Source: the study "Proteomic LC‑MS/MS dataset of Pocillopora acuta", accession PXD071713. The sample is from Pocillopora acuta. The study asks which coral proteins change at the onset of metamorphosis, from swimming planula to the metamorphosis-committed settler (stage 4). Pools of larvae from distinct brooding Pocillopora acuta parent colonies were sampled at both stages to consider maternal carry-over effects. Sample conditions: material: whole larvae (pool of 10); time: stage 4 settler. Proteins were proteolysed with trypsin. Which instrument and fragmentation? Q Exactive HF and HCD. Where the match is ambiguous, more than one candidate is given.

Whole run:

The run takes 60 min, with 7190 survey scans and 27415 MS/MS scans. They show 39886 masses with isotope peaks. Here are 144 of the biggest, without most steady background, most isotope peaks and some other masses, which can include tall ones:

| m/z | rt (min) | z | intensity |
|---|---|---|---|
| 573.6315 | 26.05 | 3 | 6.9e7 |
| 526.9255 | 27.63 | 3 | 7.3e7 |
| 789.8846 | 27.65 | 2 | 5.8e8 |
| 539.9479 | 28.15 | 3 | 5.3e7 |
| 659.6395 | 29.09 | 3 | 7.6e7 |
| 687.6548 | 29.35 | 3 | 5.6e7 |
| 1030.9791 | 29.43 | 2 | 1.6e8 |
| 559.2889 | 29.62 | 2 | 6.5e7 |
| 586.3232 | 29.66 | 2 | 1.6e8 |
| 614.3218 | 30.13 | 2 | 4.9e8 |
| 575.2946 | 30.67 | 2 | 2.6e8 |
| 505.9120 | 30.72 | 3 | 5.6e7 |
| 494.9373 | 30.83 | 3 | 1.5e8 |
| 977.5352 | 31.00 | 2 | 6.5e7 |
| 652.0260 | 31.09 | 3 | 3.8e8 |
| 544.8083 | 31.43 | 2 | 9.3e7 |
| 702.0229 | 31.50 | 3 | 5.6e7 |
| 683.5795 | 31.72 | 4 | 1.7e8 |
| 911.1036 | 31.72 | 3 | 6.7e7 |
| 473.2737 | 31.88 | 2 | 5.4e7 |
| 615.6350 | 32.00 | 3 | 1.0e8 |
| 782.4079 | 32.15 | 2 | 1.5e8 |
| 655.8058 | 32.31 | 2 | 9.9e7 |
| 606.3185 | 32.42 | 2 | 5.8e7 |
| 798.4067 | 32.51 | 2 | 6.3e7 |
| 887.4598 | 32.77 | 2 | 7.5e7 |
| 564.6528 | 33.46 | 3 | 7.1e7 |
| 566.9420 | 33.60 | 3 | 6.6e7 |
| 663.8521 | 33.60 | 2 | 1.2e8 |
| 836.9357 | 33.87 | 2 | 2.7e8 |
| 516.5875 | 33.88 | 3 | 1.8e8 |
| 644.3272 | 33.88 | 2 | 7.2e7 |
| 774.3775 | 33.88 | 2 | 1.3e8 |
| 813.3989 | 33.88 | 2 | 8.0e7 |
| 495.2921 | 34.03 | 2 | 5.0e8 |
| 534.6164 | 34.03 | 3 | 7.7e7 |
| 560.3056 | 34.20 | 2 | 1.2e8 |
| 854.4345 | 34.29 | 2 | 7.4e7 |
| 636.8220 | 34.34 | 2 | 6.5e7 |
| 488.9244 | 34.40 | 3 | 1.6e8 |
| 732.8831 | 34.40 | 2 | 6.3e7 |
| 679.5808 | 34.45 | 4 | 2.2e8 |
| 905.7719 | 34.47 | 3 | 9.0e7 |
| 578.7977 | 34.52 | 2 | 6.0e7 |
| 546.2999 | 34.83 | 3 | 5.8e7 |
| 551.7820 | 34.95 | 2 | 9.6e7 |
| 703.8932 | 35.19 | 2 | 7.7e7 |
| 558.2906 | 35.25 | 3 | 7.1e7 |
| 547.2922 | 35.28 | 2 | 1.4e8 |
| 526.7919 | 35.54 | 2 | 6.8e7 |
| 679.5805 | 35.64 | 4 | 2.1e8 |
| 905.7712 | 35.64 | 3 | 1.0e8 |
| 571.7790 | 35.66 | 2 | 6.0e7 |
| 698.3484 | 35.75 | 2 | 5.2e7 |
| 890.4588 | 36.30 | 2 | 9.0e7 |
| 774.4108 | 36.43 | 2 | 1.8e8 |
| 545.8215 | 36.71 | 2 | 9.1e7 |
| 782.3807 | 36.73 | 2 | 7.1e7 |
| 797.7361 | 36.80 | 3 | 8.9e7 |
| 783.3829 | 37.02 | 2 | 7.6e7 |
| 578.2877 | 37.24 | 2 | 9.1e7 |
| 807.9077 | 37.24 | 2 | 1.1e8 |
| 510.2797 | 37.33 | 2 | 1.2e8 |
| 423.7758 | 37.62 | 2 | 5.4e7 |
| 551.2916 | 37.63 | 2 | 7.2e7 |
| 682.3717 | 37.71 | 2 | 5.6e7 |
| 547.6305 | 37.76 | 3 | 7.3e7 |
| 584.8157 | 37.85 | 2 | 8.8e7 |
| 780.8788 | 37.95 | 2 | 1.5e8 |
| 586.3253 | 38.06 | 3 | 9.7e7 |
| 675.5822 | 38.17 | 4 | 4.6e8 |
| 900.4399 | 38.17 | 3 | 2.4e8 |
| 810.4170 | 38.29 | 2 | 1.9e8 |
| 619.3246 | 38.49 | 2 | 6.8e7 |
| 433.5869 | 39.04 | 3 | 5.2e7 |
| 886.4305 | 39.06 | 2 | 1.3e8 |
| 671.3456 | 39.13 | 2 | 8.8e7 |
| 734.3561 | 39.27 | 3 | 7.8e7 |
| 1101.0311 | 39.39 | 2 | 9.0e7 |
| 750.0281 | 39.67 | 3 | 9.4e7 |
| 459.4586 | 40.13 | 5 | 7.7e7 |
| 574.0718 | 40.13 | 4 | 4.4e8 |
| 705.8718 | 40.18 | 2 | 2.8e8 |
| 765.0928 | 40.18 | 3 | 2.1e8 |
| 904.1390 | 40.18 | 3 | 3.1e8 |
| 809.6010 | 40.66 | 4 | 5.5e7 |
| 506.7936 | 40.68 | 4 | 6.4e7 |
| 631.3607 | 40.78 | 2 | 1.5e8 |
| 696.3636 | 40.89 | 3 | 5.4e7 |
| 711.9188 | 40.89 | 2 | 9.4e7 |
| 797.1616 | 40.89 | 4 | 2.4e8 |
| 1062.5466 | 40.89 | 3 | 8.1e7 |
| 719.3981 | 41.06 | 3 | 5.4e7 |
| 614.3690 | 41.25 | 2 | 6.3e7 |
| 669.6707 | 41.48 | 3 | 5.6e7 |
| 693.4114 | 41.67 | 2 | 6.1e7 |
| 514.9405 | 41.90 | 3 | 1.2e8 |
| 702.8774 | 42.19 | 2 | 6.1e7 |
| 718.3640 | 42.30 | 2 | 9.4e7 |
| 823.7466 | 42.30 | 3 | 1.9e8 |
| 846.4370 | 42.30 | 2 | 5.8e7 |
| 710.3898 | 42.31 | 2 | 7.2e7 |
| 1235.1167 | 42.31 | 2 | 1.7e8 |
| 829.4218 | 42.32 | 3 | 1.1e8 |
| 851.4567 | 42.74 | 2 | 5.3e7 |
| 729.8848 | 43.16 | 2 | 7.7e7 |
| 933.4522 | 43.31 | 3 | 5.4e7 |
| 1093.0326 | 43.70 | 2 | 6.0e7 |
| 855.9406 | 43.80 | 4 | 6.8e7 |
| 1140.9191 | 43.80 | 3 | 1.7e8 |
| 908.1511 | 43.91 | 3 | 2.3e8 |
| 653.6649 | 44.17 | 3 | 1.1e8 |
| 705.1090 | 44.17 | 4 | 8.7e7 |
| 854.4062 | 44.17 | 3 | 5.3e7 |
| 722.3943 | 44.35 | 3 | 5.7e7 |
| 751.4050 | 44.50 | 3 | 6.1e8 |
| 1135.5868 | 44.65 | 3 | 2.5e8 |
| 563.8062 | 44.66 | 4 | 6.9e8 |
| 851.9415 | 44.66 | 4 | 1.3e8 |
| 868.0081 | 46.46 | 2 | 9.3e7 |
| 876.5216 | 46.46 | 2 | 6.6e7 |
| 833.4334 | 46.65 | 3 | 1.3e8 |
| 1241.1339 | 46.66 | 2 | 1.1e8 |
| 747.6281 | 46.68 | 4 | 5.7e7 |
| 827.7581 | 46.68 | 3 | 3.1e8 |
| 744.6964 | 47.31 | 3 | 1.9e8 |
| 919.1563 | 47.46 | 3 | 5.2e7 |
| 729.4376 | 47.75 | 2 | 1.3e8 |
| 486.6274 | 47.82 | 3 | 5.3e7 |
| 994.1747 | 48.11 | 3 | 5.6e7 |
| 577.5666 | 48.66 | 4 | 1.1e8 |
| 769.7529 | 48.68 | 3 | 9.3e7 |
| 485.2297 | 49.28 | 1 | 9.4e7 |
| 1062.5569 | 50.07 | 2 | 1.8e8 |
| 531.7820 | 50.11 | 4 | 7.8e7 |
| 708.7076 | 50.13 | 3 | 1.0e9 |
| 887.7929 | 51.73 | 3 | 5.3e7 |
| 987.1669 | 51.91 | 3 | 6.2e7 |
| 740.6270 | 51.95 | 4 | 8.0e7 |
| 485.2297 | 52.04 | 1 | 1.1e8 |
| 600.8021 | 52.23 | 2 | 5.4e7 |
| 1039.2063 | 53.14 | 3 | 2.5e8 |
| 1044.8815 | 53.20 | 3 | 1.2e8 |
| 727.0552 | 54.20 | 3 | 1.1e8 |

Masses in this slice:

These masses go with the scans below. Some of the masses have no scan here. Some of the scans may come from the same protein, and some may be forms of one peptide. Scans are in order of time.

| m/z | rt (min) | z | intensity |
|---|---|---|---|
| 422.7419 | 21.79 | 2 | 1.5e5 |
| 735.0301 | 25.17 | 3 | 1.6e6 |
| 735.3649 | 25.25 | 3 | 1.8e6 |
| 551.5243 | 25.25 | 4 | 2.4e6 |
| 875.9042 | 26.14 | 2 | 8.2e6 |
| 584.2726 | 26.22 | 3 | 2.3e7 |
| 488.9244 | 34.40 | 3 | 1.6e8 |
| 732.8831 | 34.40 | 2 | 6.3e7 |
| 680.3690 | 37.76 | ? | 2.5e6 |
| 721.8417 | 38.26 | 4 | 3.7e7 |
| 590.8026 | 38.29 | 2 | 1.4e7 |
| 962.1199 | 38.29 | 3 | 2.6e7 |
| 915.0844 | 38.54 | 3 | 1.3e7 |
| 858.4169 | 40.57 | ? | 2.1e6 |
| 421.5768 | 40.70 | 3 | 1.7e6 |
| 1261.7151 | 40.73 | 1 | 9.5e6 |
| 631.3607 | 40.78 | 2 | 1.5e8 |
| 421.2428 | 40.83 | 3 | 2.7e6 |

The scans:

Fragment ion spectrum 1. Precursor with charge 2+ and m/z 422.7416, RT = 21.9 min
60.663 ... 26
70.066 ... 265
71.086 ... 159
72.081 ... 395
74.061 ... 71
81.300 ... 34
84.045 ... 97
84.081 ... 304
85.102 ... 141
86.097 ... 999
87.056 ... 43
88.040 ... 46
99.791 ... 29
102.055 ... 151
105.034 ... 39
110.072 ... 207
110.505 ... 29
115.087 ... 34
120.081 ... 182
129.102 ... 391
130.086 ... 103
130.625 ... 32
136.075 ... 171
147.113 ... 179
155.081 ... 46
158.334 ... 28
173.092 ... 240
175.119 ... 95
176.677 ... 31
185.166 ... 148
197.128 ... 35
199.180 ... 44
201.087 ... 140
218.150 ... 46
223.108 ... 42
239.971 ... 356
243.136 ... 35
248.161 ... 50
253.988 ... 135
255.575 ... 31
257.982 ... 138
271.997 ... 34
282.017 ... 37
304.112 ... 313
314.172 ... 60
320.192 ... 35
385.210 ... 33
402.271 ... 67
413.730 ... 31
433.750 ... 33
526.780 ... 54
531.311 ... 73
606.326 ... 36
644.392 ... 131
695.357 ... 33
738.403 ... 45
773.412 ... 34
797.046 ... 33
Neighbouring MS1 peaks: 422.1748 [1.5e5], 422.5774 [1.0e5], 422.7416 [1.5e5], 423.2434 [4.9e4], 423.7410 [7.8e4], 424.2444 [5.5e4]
Annotation: 84.045 (imm. E-H2O); 84.081 (imm. K-NH3); 86.097 (imm. L/I); 102.055 (imm. E); 129.102 (y(1)-H2O); 130.086 (y(1)-NH3); 147.113 (y(1)); 173.092 (a(2)); 201.087 (b(2)); 218.150 (y(2)); 314.172 (b(3)); 385.210 (int. EALA); 402.271 (y(4)); 531.311 (y(5)); 644.392 (y(6))
Assignment: AEIEALAK, 0.98
Source protein: LamG-like jellyroll fold domain-containing protein (pdam_00006420, A0A3M6UY06, Pocillopora damicornis)

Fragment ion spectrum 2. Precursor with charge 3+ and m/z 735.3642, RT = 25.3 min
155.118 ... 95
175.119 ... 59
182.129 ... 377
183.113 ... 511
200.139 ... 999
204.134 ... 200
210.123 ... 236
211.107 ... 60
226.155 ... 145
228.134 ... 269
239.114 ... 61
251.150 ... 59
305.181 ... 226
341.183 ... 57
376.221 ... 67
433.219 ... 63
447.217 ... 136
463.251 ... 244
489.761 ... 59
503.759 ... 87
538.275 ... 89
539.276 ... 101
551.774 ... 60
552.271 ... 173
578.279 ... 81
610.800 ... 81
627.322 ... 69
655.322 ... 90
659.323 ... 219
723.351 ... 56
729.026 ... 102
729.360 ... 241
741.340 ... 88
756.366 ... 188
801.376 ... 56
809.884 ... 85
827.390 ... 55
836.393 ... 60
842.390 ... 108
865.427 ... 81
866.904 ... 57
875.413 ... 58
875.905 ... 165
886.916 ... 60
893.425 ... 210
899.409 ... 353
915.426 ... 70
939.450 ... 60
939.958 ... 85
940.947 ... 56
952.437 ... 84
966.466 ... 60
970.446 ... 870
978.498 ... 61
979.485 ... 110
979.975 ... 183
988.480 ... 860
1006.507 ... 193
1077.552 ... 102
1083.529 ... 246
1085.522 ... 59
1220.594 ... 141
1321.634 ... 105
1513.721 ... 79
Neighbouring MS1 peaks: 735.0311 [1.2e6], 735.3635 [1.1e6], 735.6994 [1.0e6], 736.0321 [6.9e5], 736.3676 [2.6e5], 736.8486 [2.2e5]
Annotation: 200.139 (a(2)); 204.134 (y(2)); 210.123 (b(2)-H2O); 211.107 (b(2)-NH3); 226.155 (int. PK); 228.134 (b(2)); 239.114 (int. TH); 251.150 (int. HI); 305.181 (y(3)); 341.183 (int. PKD); 376.221 (y(4)); 433.219 (b(7)-NH3^2); 463.251 (y(5)); 538.275 (int. WTHI); 539.276 (int. WTHI M+1); 551.774 (b(9)-H2O^2); 552.271 (b(9)-NH3^2); 578.279 (y(6)); 610.800 (y(12)^2); 655.322 (int. PKDQW); 659.323 (y(18)^3); 729.026 (p-H2O^3); 729.360 (p-NH3^3); 741.340 (y(7)); 756.366 (int. PKDQWT); 809.884 (y(15)-NH3^2); 842.390 (y(8)); 865.427 (b(7)-NH3); 866.904 (y(16)-H2O^2); 875.905 (y(16)^2); 899.409 (y(9)); 939.958 (y(17)^2); 940.947 (b(17)-H2O^2); 952.437 (y(10)-H2O); 966.466 (b(8)-NH3); 970.446 (y(10)); 979.975 (y(18)-NH3^2); 988.480 (y(18)^2); 1083.529 (y(11)); 1220.594 (y(12)); 1321.634 (y(13))
Assignment: QVPKDQWTHIAGTYDSATGK with an M+1 precursor, 0.99
Source protein: LamG-like jellyroll fold domain-containing protein (pdam_00006420, A0A3M6UY06, Pocillopora damicornis)

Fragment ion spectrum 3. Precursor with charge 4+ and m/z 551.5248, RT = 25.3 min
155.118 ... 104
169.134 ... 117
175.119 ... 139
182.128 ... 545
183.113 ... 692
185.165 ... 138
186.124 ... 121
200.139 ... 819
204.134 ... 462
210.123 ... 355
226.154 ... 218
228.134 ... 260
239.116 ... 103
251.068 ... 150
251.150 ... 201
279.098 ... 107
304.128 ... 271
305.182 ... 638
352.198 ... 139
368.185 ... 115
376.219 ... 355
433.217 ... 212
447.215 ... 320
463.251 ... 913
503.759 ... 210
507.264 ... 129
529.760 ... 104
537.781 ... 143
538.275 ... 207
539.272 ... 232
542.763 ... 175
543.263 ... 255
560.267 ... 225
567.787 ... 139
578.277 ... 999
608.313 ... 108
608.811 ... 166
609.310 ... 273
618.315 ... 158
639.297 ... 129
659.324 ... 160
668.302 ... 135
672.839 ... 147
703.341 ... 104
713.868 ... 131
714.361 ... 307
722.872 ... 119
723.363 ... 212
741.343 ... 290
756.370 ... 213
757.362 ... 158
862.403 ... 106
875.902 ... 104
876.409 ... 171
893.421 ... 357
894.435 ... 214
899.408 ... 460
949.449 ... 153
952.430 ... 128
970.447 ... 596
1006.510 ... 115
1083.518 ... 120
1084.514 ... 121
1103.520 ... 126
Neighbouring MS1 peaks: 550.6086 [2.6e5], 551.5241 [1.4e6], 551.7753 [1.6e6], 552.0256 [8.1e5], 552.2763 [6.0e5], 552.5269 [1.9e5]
Annotation: 186.124 (y(2)-H2O); 200.139 (a(2)); 204.134 (y(2)); 210.123 (b(2)-H2O); 226.154 (int. PK); 228.134 (b(2)); 239.116 (int. TH); 251.150 (int. HI); 279.098 (int. YD); 305.182 (y(3)); 352.198 (int. THI); 376.219 (y(4)); 433.217 (b(7)-NH3^2); 463.251 (y(5)); 538.275 (int. WTHI); 560.267 (y(6)-H2O); 578.277 (y(6)); 608.313 (b(10)-H2O^2); 608.811 (b(10)-NH3^2); 659.324 (y(18)^3); 672.839 (b(12)-NH3^2); 722.872 (b(13)-H2O^2); 723.363 (b(13)-NH3^2); 741.343 (y(7)); 756.370 (int. PKDQWT); 862.403 (b(15)-NH3^2); 875.902 (y(16)^2); 876.409 (y(16)^2 M+1); 899.408 (y(9)); 952.430 (y(10)-H2O); 970.447 (y(10)); 1103.520 (b(9)-NH3)
Assignment: QVPKDQWTHIAGTYDSATGK, 0.99
Source protein: LamG-like jellyroll fold domain-containing protein (pdam_00006420, A0A3M6UY06, Pocillopora damicornis)

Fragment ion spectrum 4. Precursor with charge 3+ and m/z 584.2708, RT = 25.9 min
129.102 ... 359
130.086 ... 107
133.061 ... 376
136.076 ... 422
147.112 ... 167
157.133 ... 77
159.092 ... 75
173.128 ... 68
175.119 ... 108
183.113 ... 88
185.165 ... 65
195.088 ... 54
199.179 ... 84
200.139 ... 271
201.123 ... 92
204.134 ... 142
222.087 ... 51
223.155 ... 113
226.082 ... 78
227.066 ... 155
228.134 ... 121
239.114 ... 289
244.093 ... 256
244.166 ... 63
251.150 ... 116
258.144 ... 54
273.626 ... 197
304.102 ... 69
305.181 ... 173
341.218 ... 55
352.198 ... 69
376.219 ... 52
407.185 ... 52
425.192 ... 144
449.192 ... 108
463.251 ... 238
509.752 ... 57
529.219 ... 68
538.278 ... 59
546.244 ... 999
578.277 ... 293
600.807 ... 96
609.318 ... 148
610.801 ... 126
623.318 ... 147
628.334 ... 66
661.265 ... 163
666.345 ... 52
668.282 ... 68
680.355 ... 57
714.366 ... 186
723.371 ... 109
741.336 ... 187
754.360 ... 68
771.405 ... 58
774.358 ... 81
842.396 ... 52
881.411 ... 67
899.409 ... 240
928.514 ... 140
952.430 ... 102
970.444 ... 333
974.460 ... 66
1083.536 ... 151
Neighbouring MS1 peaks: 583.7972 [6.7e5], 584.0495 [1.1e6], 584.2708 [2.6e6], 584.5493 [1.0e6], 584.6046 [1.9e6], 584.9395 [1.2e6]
Relative to scan 3, the neutral mass is about 452.28 Da lighter. Shared peaks include that scan's y(2), y(3), y(4), y(5), y(6), y(7), y(9) and y(10).
Annotation: 129.102 (y(1)-H2O); 130.086 (y(1)-NH3); 136.076 (imm. Y); 147.112 (y(1)); 159.092 (imm. W); 204.134 (y(2)); 226.082 (b(2)-H2O); 227.066 (b(2)-NH3); 244.093 (b(2)); 305.181 (y(3)); 352.198 (int. THI); 376.219 (y(4)); 407.185 (int. WTH-H2O); 425.192 (int. WTH); 463.251 (y(5)); 538.278 (int. WTHI); 578.277 (y(6)); 610.801 (y(12)^2); 668.282 (b(5)); 741.336 (y(7)); 754.360 (y(14)^2); 899.409 (y(9)); 952.430 (y(10)-H2O); 970.444 (y(10)); 1083.536 (y(11))
Assignment: DQWTHIAGTYDSATGK, 0.99
Source protein: LamG-like jellyroll fold domain-containing protein (pdam_00006420, A0A3M6UY06, Pocillopora damicornis)

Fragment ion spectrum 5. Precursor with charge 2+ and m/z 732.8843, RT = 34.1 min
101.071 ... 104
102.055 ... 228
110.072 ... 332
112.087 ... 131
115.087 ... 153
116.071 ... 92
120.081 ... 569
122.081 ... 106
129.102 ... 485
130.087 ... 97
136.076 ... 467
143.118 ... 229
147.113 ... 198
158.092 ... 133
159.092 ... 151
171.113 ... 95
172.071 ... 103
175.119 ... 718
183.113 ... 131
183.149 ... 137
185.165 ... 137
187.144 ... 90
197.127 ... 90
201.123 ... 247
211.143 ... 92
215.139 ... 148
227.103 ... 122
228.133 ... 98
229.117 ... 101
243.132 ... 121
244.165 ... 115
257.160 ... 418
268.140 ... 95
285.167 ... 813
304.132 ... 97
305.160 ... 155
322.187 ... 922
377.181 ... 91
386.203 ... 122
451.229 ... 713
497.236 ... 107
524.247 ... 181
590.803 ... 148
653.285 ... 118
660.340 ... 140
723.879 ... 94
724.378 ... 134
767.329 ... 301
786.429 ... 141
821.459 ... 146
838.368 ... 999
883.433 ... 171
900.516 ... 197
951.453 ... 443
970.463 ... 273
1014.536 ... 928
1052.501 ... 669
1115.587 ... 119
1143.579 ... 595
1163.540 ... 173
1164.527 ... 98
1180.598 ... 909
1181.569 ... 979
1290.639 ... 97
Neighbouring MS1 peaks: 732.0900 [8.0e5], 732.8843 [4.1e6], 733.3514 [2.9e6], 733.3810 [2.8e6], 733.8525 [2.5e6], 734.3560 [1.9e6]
Annotation: 101.071 (a(2)); 102.055 (imm. E); 112.087 (imm. R-NH3); 120.081 (imm. F); 158.092 (y(1)-NH3); 175.119 (y(1)); 183.113 (int. LS-H2O); 183.149 (int. PL-CO); 201.123 (int. LS); 211.143 (int. PL); 229.117 (int. ID); 268.140 (b(3)-NH3); 285.167 (b(3)); 305.160 (y(2)-NH3); 322.187 (y(2)); 451.229 (y(3)); 590.803 (y(10)^2); 660.340 (y(11)-NH3^2); 723.879 (p-H2O^2); 724.378 (p-H2O^2 M+1); 786.429 (b(8)); 883.433 (y(7)); 970.463 (y(8)); 1014.536 (b(10)); 1115.587 (a(11)); 1143.579 (b(11)); 1180.598 (y(10)); 1290.639 (b(12))
Assignment: AGRPLSGFIDEFR, 0.99
Source protein: LamG-like jellyroll fold domain-containing protein (pdam_00006420, A0A3M6UY06, Pocillopora damicornis)
Probable co-eluting peptide: GGGIETIANEFSDR, charge 2, m/z 733.35; its peaks: 172.071 (b(3)); 524.247 (y(4)); 653.285 (y(5)); 767.329 (y(6)); 838.368 (y(7)); 951.453 (y(8)); 1052.501 (y(9))

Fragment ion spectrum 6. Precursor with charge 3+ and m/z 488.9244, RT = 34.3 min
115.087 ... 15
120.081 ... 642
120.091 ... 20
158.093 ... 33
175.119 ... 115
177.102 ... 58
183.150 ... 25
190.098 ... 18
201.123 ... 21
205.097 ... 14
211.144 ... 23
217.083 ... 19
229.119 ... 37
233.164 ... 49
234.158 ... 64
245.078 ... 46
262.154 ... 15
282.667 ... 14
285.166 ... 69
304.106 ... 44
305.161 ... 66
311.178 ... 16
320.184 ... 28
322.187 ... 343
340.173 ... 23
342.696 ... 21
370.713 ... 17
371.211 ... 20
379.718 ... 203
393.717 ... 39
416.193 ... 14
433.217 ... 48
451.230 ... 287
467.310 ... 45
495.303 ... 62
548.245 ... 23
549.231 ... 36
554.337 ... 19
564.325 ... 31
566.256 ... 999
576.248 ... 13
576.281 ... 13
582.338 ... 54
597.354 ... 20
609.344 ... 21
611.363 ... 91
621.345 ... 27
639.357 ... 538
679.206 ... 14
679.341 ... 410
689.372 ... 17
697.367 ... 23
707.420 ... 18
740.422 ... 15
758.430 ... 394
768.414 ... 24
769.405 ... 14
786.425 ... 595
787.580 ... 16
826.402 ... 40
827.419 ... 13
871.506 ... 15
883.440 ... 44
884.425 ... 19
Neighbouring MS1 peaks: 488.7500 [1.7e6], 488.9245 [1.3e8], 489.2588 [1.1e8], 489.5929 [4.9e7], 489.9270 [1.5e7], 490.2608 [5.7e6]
Same neutral mass as scan 5, at another charge and at about the same time. The peaks in common include that scan's b(3), b(8), y(1), y(2) and y(3).
Annotation: 120.081 (imm. F); 158.093 (y(1)-NH3); 175.119 (y(1)); 177.102 (int. GF-CO); 183.150 (int. PL-CO); 201.123 (int. LS); 205.097 (int. GF); 211.144 (int. PL); 217.083 (int. DE-CO); 229.119 (int. ID); 245.078 (int. DE); 282.667 (b(6)-H2O^2); 285.166 (b(3)); 305.161 (y(2)-NH3); 311.178 (b(7)-H2O^2); 320.184 (b(7)^2); 322.187 (y(2)); 340.173 (y(5)^2); 393.717 (b(8)^2); 433.217 (y(3)-H2O); 451.230 (y(3)); 467.310 (a(5)); 495.303 (b(5)); 548.245 (y(4)-H2O); 549.231 (y(4)-NH3); 554.337 (a(6)); 564.325 (b(6)-H2O); 566.256 (y(4)); 582.338 (b(6)); 611.363 (a(7)); 621.345 (b(7)-H2O); 639.357 (b(7)); 679.341 (y(5)); 697.367 (y(12)^2); 758.430 (a(8)); 768.414 (b(8)-H2O); 769.405 (b(8)-NH3); 786.425 (b(8)); 826.402 (y(6))
Assignment: AGRPLSGFIDEFR, 0.99
Source protein: LamG-like jellyroll fold domain-containing protein (pdam_00006420, A0A3M6UY06, Pocillopora damicornis)

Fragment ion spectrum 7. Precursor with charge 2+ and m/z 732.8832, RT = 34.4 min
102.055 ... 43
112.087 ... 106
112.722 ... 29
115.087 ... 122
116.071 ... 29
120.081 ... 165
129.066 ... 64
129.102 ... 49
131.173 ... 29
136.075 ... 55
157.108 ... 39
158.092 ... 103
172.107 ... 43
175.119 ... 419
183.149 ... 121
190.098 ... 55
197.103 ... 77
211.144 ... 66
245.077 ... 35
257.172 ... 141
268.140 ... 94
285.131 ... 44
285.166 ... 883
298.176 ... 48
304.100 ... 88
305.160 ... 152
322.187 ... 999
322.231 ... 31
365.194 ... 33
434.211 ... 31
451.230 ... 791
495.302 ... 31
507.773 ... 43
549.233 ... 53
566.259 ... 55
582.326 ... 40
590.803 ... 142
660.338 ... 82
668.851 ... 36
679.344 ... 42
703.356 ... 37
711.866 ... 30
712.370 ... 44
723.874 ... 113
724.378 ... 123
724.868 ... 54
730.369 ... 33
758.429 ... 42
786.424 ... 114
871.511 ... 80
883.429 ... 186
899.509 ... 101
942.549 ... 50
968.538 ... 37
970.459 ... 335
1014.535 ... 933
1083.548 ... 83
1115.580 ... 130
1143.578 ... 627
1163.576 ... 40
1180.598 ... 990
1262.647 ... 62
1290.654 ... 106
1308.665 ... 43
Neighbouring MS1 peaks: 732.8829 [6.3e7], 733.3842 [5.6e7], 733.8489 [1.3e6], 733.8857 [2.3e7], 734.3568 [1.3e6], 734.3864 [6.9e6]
Same neutral mass as scan 6, at another charge and at about the same time. The peaks in common include that scan's b(3), b(5), b(8), y(1), y(2), y(3), y(4) and y(5).
Annotation: 102.055 (imm. E); 112.087 (imm. R-NH3); 120.081 (imm. F); 129.066 (b(2)); 157.108 (y(1)-H2O); 158.092 (y(1)-NH3); 175.119 (y(1)); 183.149 (int. PL-CO); 211.144 (int. PL); 245.077 (int. DE); 257.172 (a(3)); 268.140 (b(3)-NH3); 285.166 (b(3)); 298.176 (int. PLS); 305.160 (y(2)-NH3); 322.187 (y(2)); 365.194 (b(4)-NH3); 451.230 (y(3)); 495.302 (b(5)); 507.773 (b(10)^2); 549.233 (y(4)-NH3); 566.259 (y(4)); 590.803 (y(10)^2); 660.338 (y(11)-NH3^2); 668.851 (y(11)^2); 679.344 (y(5)); 723.874 (p-H2O^2); 724.378 (p-H2O^2 M+1); 758.429 (a(8)); 786.424 (b(8)); 871.511 (a(9)); 883.429 (y(7)); 899.509 (b(9)); 970.459 (y(8)); 1014.535 (b(10)); 1083.548 (y(9)); 1115.580 (a(11)); 1143.578 (b(11)); 1163.576 (y(10)-NH3); 1180.598 (y(10)); 1262.647 (a(12)); 1290.654 (b(12))
Assignment: AGRPLSGFIDEFR, 0.99
Source protein: LamG-like jellyroll fold domain-containing protein (pdam_00006420, A0A3M6UY06, Pocillopora damicornis)

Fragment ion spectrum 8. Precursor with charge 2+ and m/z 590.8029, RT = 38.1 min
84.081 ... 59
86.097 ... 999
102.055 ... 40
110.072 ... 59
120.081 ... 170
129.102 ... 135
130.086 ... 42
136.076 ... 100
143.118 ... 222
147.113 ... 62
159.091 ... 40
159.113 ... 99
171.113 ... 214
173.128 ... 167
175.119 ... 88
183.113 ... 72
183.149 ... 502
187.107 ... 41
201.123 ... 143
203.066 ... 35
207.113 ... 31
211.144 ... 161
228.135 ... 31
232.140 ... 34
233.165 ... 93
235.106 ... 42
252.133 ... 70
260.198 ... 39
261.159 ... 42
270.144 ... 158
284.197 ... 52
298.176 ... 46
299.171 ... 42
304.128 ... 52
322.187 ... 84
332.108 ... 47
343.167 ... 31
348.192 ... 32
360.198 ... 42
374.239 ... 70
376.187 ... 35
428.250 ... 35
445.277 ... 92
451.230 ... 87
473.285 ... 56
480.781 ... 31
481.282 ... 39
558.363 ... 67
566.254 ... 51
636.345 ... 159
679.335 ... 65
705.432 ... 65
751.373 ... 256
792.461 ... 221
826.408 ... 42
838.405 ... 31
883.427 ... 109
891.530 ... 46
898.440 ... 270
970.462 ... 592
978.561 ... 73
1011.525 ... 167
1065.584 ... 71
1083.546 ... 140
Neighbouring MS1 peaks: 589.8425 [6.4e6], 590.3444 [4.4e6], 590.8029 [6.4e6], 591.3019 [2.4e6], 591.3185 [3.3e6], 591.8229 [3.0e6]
Relative to scan 6, the neutral mass is about 284.16 Da lighter. The peaks in common include that scan's y(1), y(2), y(3), y(4), y(5) and y(6). Moved by the same mass: scan 6's b(5) to 211.144 (b(2) here), b(6) to 298.176 (b(3) here).
Annotation: 86.097 (imm. L/I); 102.055 (imm. E); 120.081 (imm. F); 173.128 (int. LS-CO); 175.119 (y(1)); 183.113 (int. LS-H2O); 183.149 (a(2)); 201.123 (int. LS); 211.144 (b(2)); 233.165 (int. FI-CO); 261.159 (int. FI); 298.176 (b(3)); 322.187 (y(2)); 376.187 (int. FID); 451.230 (y(3)); 566.254 (y(4)); 679.335 (y(5)); 826.408 (y(6)); 883.427 (y(7)); 970.462 (y(8)); 1083.546 (y(9))
Assignment: PLSGFIDEFR, 0.99
Source protein: LamG-like jellyroll fold domain-containing protein (pdam_00006420, A0A3M6UY06, Pocillopora damicornis)

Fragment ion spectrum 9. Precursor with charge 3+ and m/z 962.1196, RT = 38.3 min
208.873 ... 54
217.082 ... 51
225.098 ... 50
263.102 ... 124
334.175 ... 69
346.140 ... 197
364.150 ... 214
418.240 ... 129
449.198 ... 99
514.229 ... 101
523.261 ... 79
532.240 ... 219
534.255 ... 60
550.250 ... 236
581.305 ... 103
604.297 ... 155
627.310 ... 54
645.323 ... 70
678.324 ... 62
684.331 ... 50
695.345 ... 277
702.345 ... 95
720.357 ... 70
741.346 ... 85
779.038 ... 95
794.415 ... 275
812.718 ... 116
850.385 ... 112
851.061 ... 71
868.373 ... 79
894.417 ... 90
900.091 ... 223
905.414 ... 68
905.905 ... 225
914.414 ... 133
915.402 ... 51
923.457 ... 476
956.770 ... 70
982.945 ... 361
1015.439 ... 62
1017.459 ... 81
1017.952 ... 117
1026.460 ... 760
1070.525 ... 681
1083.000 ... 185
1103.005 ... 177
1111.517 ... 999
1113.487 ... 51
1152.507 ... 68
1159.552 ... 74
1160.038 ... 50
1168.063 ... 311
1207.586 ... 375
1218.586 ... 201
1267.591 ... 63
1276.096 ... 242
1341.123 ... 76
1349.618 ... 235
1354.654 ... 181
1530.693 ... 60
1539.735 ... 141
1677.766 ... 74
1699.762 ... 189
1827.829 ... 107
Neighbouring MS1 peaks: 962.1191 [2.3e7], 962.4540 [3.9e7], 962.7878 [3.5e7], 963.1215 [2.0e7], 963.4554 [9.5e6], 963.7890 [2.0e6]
Annotation: 217.082 (int. DT); 225.098 (int. SH); 263.102 (int. FD); 334.175 (b(3)); 346.140 (int. FDT-H2O); 364.150 (int. FDT); 418.240 (y(4)); 449.198 (b(4)); 532.240 (b(5)-H2O); 550.250 (b(5)); 581.305 (y(5)); 604.297 (y(10)^2); 645.323 (b(6)-H2O); 678.324 (y(6)-NH3); 695.345 (y(6)); 702.345 (b(7)-H2O); 720.357 (b(7)); 794.415 (y(7)); 850.385 (y(14)^2); 851.061 (y(22)^3); 900.091 (y(23)^3); 905.414 (y(15)-H2O^2); 905.905 (y(15)-NH3^2); 914.414 (y(15)^2); 923.457 (y(8)); 982.945 (y(16)^2); 1017.459 (y(17)-H2O^2); 1017.952 (y(17)-NH3^2); 1026.460 (y(17)^2); 1070.525 (y(9)); 1083.000 (y(18)^2); 1103.005 (y(19)-NH3^2); 1111.517 (y(19)^2); 1159.552 (y(20)-NH3^2); 1168.063 (y(20)^2); 1207.586 (y(10)); 1218.586 (y(21)^2); 1276.096 (y(22)^2); 1341.123 (y(23)-NH3^2); 1349.618 (y(23)^2); 1354.654 (y(11)); 1530.693 (b(14)); 1539.735 (y(13)); 1677.766 (b(15)); 1699.762 (y(14)); 1827.829 (y(15))
Assignment: SVFDTIGISHQC[Carbamidomethyl]GQFHFEVNYGSVR, 0.99
Source protein: LamG-like jellyroll fold domain-containing protein (pdam_00006420, A0A3M6UY06, Pocillopora damicornis)

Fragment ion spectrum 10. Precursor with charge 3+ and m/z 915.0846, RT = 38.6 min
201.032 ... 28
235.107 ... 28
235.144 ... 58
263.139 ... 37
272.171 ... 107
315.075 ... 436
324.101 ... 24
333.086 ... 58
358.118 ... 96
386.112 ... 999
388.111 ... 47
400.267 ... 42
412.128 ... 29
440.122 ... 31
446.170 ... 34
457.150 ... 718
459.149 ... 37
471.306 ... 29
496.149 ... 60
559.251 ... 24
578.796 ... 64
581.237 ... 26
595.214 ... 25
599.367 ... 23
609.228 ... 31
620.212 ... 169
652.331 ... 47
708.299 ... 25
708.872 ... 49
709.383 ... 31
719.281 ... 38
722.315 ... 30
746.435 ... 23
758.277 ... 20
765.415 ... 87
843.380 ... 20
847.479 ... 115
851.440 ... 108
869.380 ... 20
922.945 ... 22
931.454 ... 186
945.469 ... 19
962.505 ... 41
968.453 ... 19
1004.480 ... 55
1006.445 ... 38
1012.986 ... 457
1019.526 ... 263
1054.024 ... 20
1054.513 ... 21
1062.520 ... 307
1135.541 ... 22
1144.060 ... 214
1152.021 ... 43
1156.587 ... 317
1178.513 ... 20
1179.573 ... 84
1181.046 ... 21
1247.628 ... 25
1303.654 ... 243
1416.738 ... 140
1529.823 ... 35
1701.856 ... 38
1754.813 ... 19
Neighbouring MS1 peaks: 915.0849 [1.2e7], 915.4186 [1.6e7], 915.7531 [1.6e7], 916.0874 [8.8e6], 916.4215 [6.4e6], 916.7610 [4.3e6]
Annotation: 201.032 (b(2)); 235.107 (int. AY); 235.144 (int. YV-CO); 263.139 (int. YV); 272.171 (y(2)); 315.075 (b(3)); 324.101 (int. YC[Carbamidomethyl]); 333.086 (int. C[Carbamidomethyl]GD); 358.118 (a(4)); 386.112 (b(4)); 400.267 (y(3)); 440.122 (b(5)-NH3); 446.170 (int. C[Carbamidomethyl]GDI); 457.150 (b(5)); 471.306 (y(4)); 496.149 (int. YC[Carbamidomethyl]GD); 578.796 (y(10)^2); 599.367 (y(5)); 620.212 (b(6)); 652.331 (y(11)^2); 708.872 (y(12)^2); 719.281 (b(7)); 746.435 (y(6)); 765.415 (y(13)^2); 847.479 (y(7)); 851.440 (y(15)^2); 922.945 (y(16)-NH3^2); 931.454 (y(16)^2); 962.505 (y(8)); 1004.480 (y(17)-NH3^2); 1012.986 (y(17)^2); 1019.526 (y(9)); 1062.520 (y(18)^2); 1135.541 (y(19)-NH3^2); 1144.060 (y(19)^2); 1156.587 (y(10)); 1179.573 (y(20)^2); 1303.654 (y(11)); 1416.738 (y(12)); 1529.823 (y(13)); 1701.856 (y(15))
Assignment: C[Pyro-carbamidomethyl]GNAAYVYC[Carbamidomethyl]GDILFHGDTFQAKPR, 0.75
Source protein: LamG-like jellyroll fold domain-containing protein (pdam_00006420, A0A3M6UY06, Pocillopora damicornis), if the peptide is right

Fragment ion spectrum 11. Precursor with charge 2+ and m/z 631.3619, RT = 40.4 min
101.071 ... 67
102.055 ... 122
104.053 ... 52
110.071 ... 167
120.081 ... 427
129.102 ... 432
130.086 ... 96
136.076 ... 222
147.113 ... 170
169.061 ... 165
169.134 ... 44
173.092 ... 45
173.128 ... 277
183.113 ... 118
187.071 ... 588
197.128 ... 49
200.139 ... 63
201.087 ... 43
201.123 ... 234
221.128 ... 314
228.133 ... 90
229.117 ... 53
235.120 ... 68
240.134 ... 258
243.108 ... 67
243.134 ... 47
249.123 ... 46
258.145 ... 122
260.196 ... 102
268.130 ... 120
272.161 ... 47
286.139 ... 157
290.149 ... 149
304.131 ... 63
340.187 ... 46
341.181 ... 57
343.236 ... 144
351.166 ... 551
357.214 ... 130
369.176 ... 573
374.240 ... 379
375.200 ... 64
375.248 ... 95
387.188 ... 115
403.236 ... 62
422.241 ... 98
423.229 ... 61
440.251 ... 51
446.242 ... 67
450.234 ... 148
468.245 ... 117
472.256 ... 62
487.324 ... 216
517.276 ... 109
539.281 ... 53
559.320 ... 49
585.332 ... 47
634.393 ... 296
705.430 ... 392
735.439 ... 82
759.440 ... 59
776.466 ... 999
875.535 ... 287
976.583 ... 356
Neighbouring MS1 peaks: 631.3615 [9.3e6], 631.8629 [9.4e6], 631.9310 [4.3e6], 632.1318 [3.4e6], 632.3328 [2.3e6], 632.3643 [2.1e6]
Annotation: 102.055 (a(1)); 120.081 (imm. F); 129.102 (y(1)-H2O); 130.086 (y(1)-NH3); 147.113 (y(1)); 169.061 (b(2)-H2O); 173.128 (int. VT-CO); 183.113 (int. VT-H2O); 187.071 (b(2)); 200.139 (int. IN-CO); 201.123 (int. VT); 228.133 (int. IN); 258.145 (a(3)); 260.196 (y(2)); 268.130 (b(3)-H2O); 272.161 (int. TVA); 286.139 (b(3)); 290.149 (int. AAF); 357.214 (y(3)-NH3); 369.176 (b(4)-H2O); 374.240 (y(3)); 375.200 (int. FIN); 387.188 (b(4)); 403.236 (int. AAFI); 446.242 (int. AFIN); 468.245 (b(5)-H2O); 487.324 (y(4)); 539.281 (b(6)-H2O); 634.393 (y(5)); 705.430 (y(6)); 759.440 (y(7)-NH3); 776.466 (y(7)); 875.535 (y(8)); 976.583 (y(9))
Assignment: EGVTVAAFINLK, 0.99
Source protein: LamG-like jellyroll fold domain-containing protein (pdam_00006420, A0A3M6UY06, Pocillopora damicornis)

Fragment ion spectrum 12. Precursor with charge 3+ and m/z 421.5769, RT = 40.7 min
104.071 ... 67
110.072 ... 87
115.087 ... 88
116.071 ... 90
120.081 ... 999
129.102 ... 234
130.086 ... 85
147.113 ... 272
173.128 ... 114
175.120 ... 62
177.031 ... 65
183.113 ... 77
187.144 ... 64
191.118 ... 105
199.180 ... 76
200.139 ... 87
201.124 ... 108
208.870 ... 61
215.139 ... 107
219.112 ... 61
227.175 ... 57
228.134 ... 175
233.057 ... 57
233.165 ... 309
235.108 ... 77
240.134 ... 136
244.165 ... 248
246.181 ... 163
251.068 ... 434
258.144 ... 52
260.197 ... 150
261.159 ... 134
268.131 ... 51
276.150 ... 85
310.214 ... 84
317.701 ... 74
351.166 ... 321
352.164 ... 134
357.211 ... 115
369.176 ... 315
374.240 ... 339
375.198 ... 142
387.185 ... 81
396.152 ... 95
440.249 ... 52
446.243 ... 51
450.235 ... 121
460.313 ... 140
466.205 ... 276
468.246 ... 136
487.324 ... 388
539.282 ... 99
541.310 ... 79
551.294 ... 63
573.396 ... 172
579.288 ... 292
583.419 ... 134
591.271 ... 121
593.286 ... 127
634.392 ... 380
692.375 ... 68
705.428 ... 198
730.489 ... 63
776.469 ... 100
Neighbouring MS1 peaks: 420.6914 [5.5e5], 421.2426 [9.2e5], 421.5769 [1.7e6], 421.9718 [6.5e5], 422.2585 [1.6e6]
Annotation: 120.081 (imm. F); 129.102 (y(1)-H2O); 130.086 (y(1)-NH3); 147.113 (y(1)); 173.128 (int. VT-CO); 183.113 (int. VT-H2O); 191.118 (int. AF-CO); 200.139 (int. IN-CO); 201.124 (int. VT); 219.112 (int. AF); 228.134 (int. IN); 233.165 (int. FI-CO); 244.165 (y(4)^2); 258.144 (a(3)); 260.197 (y(2)); 261.159 (int. FI); 268.131 (b(3)-H2O); 317.701 (y(5)^2); 357.211 (y(3)-NH3); 369.176 (b(4)-H2O); 374.240 (y(3)); 387.185 (b(4)); 446.243 (int. AFIN); 468.246 (b(5)-H2O); 487.324 (y(4)); 539.282 (b(6)-H2O); 634.392 (y(5)); 705.428 (y(6)); 776.469 (y(7))
Assignment: EGVTVAAFINLK with an M+1 precursor, 0.99
Source protein: LamG-like jellyroll fold domain-containing protein (pdam_00006420, A0A3M6UY06, Pocillopora damicornis)

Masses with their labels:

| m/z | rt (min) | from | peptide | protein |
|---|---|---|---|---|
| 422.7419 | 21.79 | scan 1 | AEIEALAK | LamG-like jellyroll fold domain-containing protein (A0A3M6UY06) |
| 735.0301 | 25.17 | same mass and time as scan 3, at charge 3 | QVPKDQWTHIAGTYDSATGK | LamG-like jellyroll fold domain-containing protein (A0A3M6UY06) |
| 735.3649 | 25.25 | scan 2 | QVPKDQWTHIAGTYDSATGK with an M+1 precursor | LamG-like jellyroll fold domain-containing protein (A0A3M6UY06) |
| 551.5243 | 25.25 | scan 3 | QVPKDQWTHIAGTYDSATGK | LamG-like jellyroll fold domain-containing protein (A0A3M6UY06) |
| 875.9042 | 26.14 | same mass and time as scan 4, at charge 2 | DQWTHIAGTYDSATGK | LamG-like jellyroll fold domain-containing protein (A0A3M6UY06) |
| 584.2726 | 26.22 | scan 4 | DQWTHIAGTYDSATGK | LamG-like jellyroll fold domain-containing protein (A0A3M6UY06) |
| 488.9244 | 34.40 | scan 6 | AGRPLSGFIDEFR | LamG-like jellyroll fold domain-containing protein (A0A3M6UY06) |
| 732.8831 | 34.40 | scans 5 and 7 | AGRPLSGFIDEFR | LamG-like jellyroll fold domain-containing protein (A0A3M6UY06) |
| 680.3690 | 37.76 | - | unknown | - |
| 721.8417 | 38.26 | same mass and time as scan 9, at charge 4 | SVFDTIGISHQC[Carbamidomethyl]GQFHFEVNYGSVR | LamG-like jellyroll fold domain-containing protein (A0A3M6UY06) |
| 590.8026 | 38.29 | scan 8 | PLSGFIDEFR | LamG-like jellyroll fold domain-containing protein (A0A3M6UY06) |
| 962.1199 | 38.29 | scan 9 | SVFDTIGISHQC[Carbamidomethyl]GQFHFEVNYGSVR | LamG-like jellyroll fold domain-containing protein (A0A3M6UY06) |
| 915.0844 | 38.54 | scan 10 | C[Pyro-carbamidomethyl]GNAAYVYC[Carbamidomethyl]GDILFHGDTFQAKPR (uncertain) | LamG-like jellyroll fold domain-containing protein (A0A3M6UY06), if the peptide is right |
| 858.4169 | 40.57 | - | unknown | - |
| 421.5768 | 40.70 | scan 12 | EGVTVAAFINLK with an M+1 precursor | LamG-like jellyroll fold domain-containing protein (A0A3M6UY06) |
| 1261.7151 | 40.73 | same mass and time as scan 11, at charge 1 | EGVTVAAFINLK | LamG-like jellyroll fold domain-containing protein (A0A3M6UY06) |
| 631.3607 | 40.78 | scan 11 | EGVTVAAFINLK | LamG-like jellyroll fold domain-containing protein (A0A3M6UY06) |
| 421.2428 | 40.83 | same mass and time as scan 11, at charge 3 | EGVTVAAFINLK | LamG-like jellyroll fold domain-containing protein (A0A3M6UY06) |

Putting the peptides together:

- Scans 1, 2, 3, 4, 5, 6, 7, 8, 9, 11 and 12: 7 peptides of LamG-like jellyroll fold domain-containing protein (pdam_00006420, A0A3M6UY06, Pocillopora damicornis). These scans cover residues 120-131, 138-162, 182-201, 235-247 and 256-263 of its 337 residues. Scan 10 may belong here too.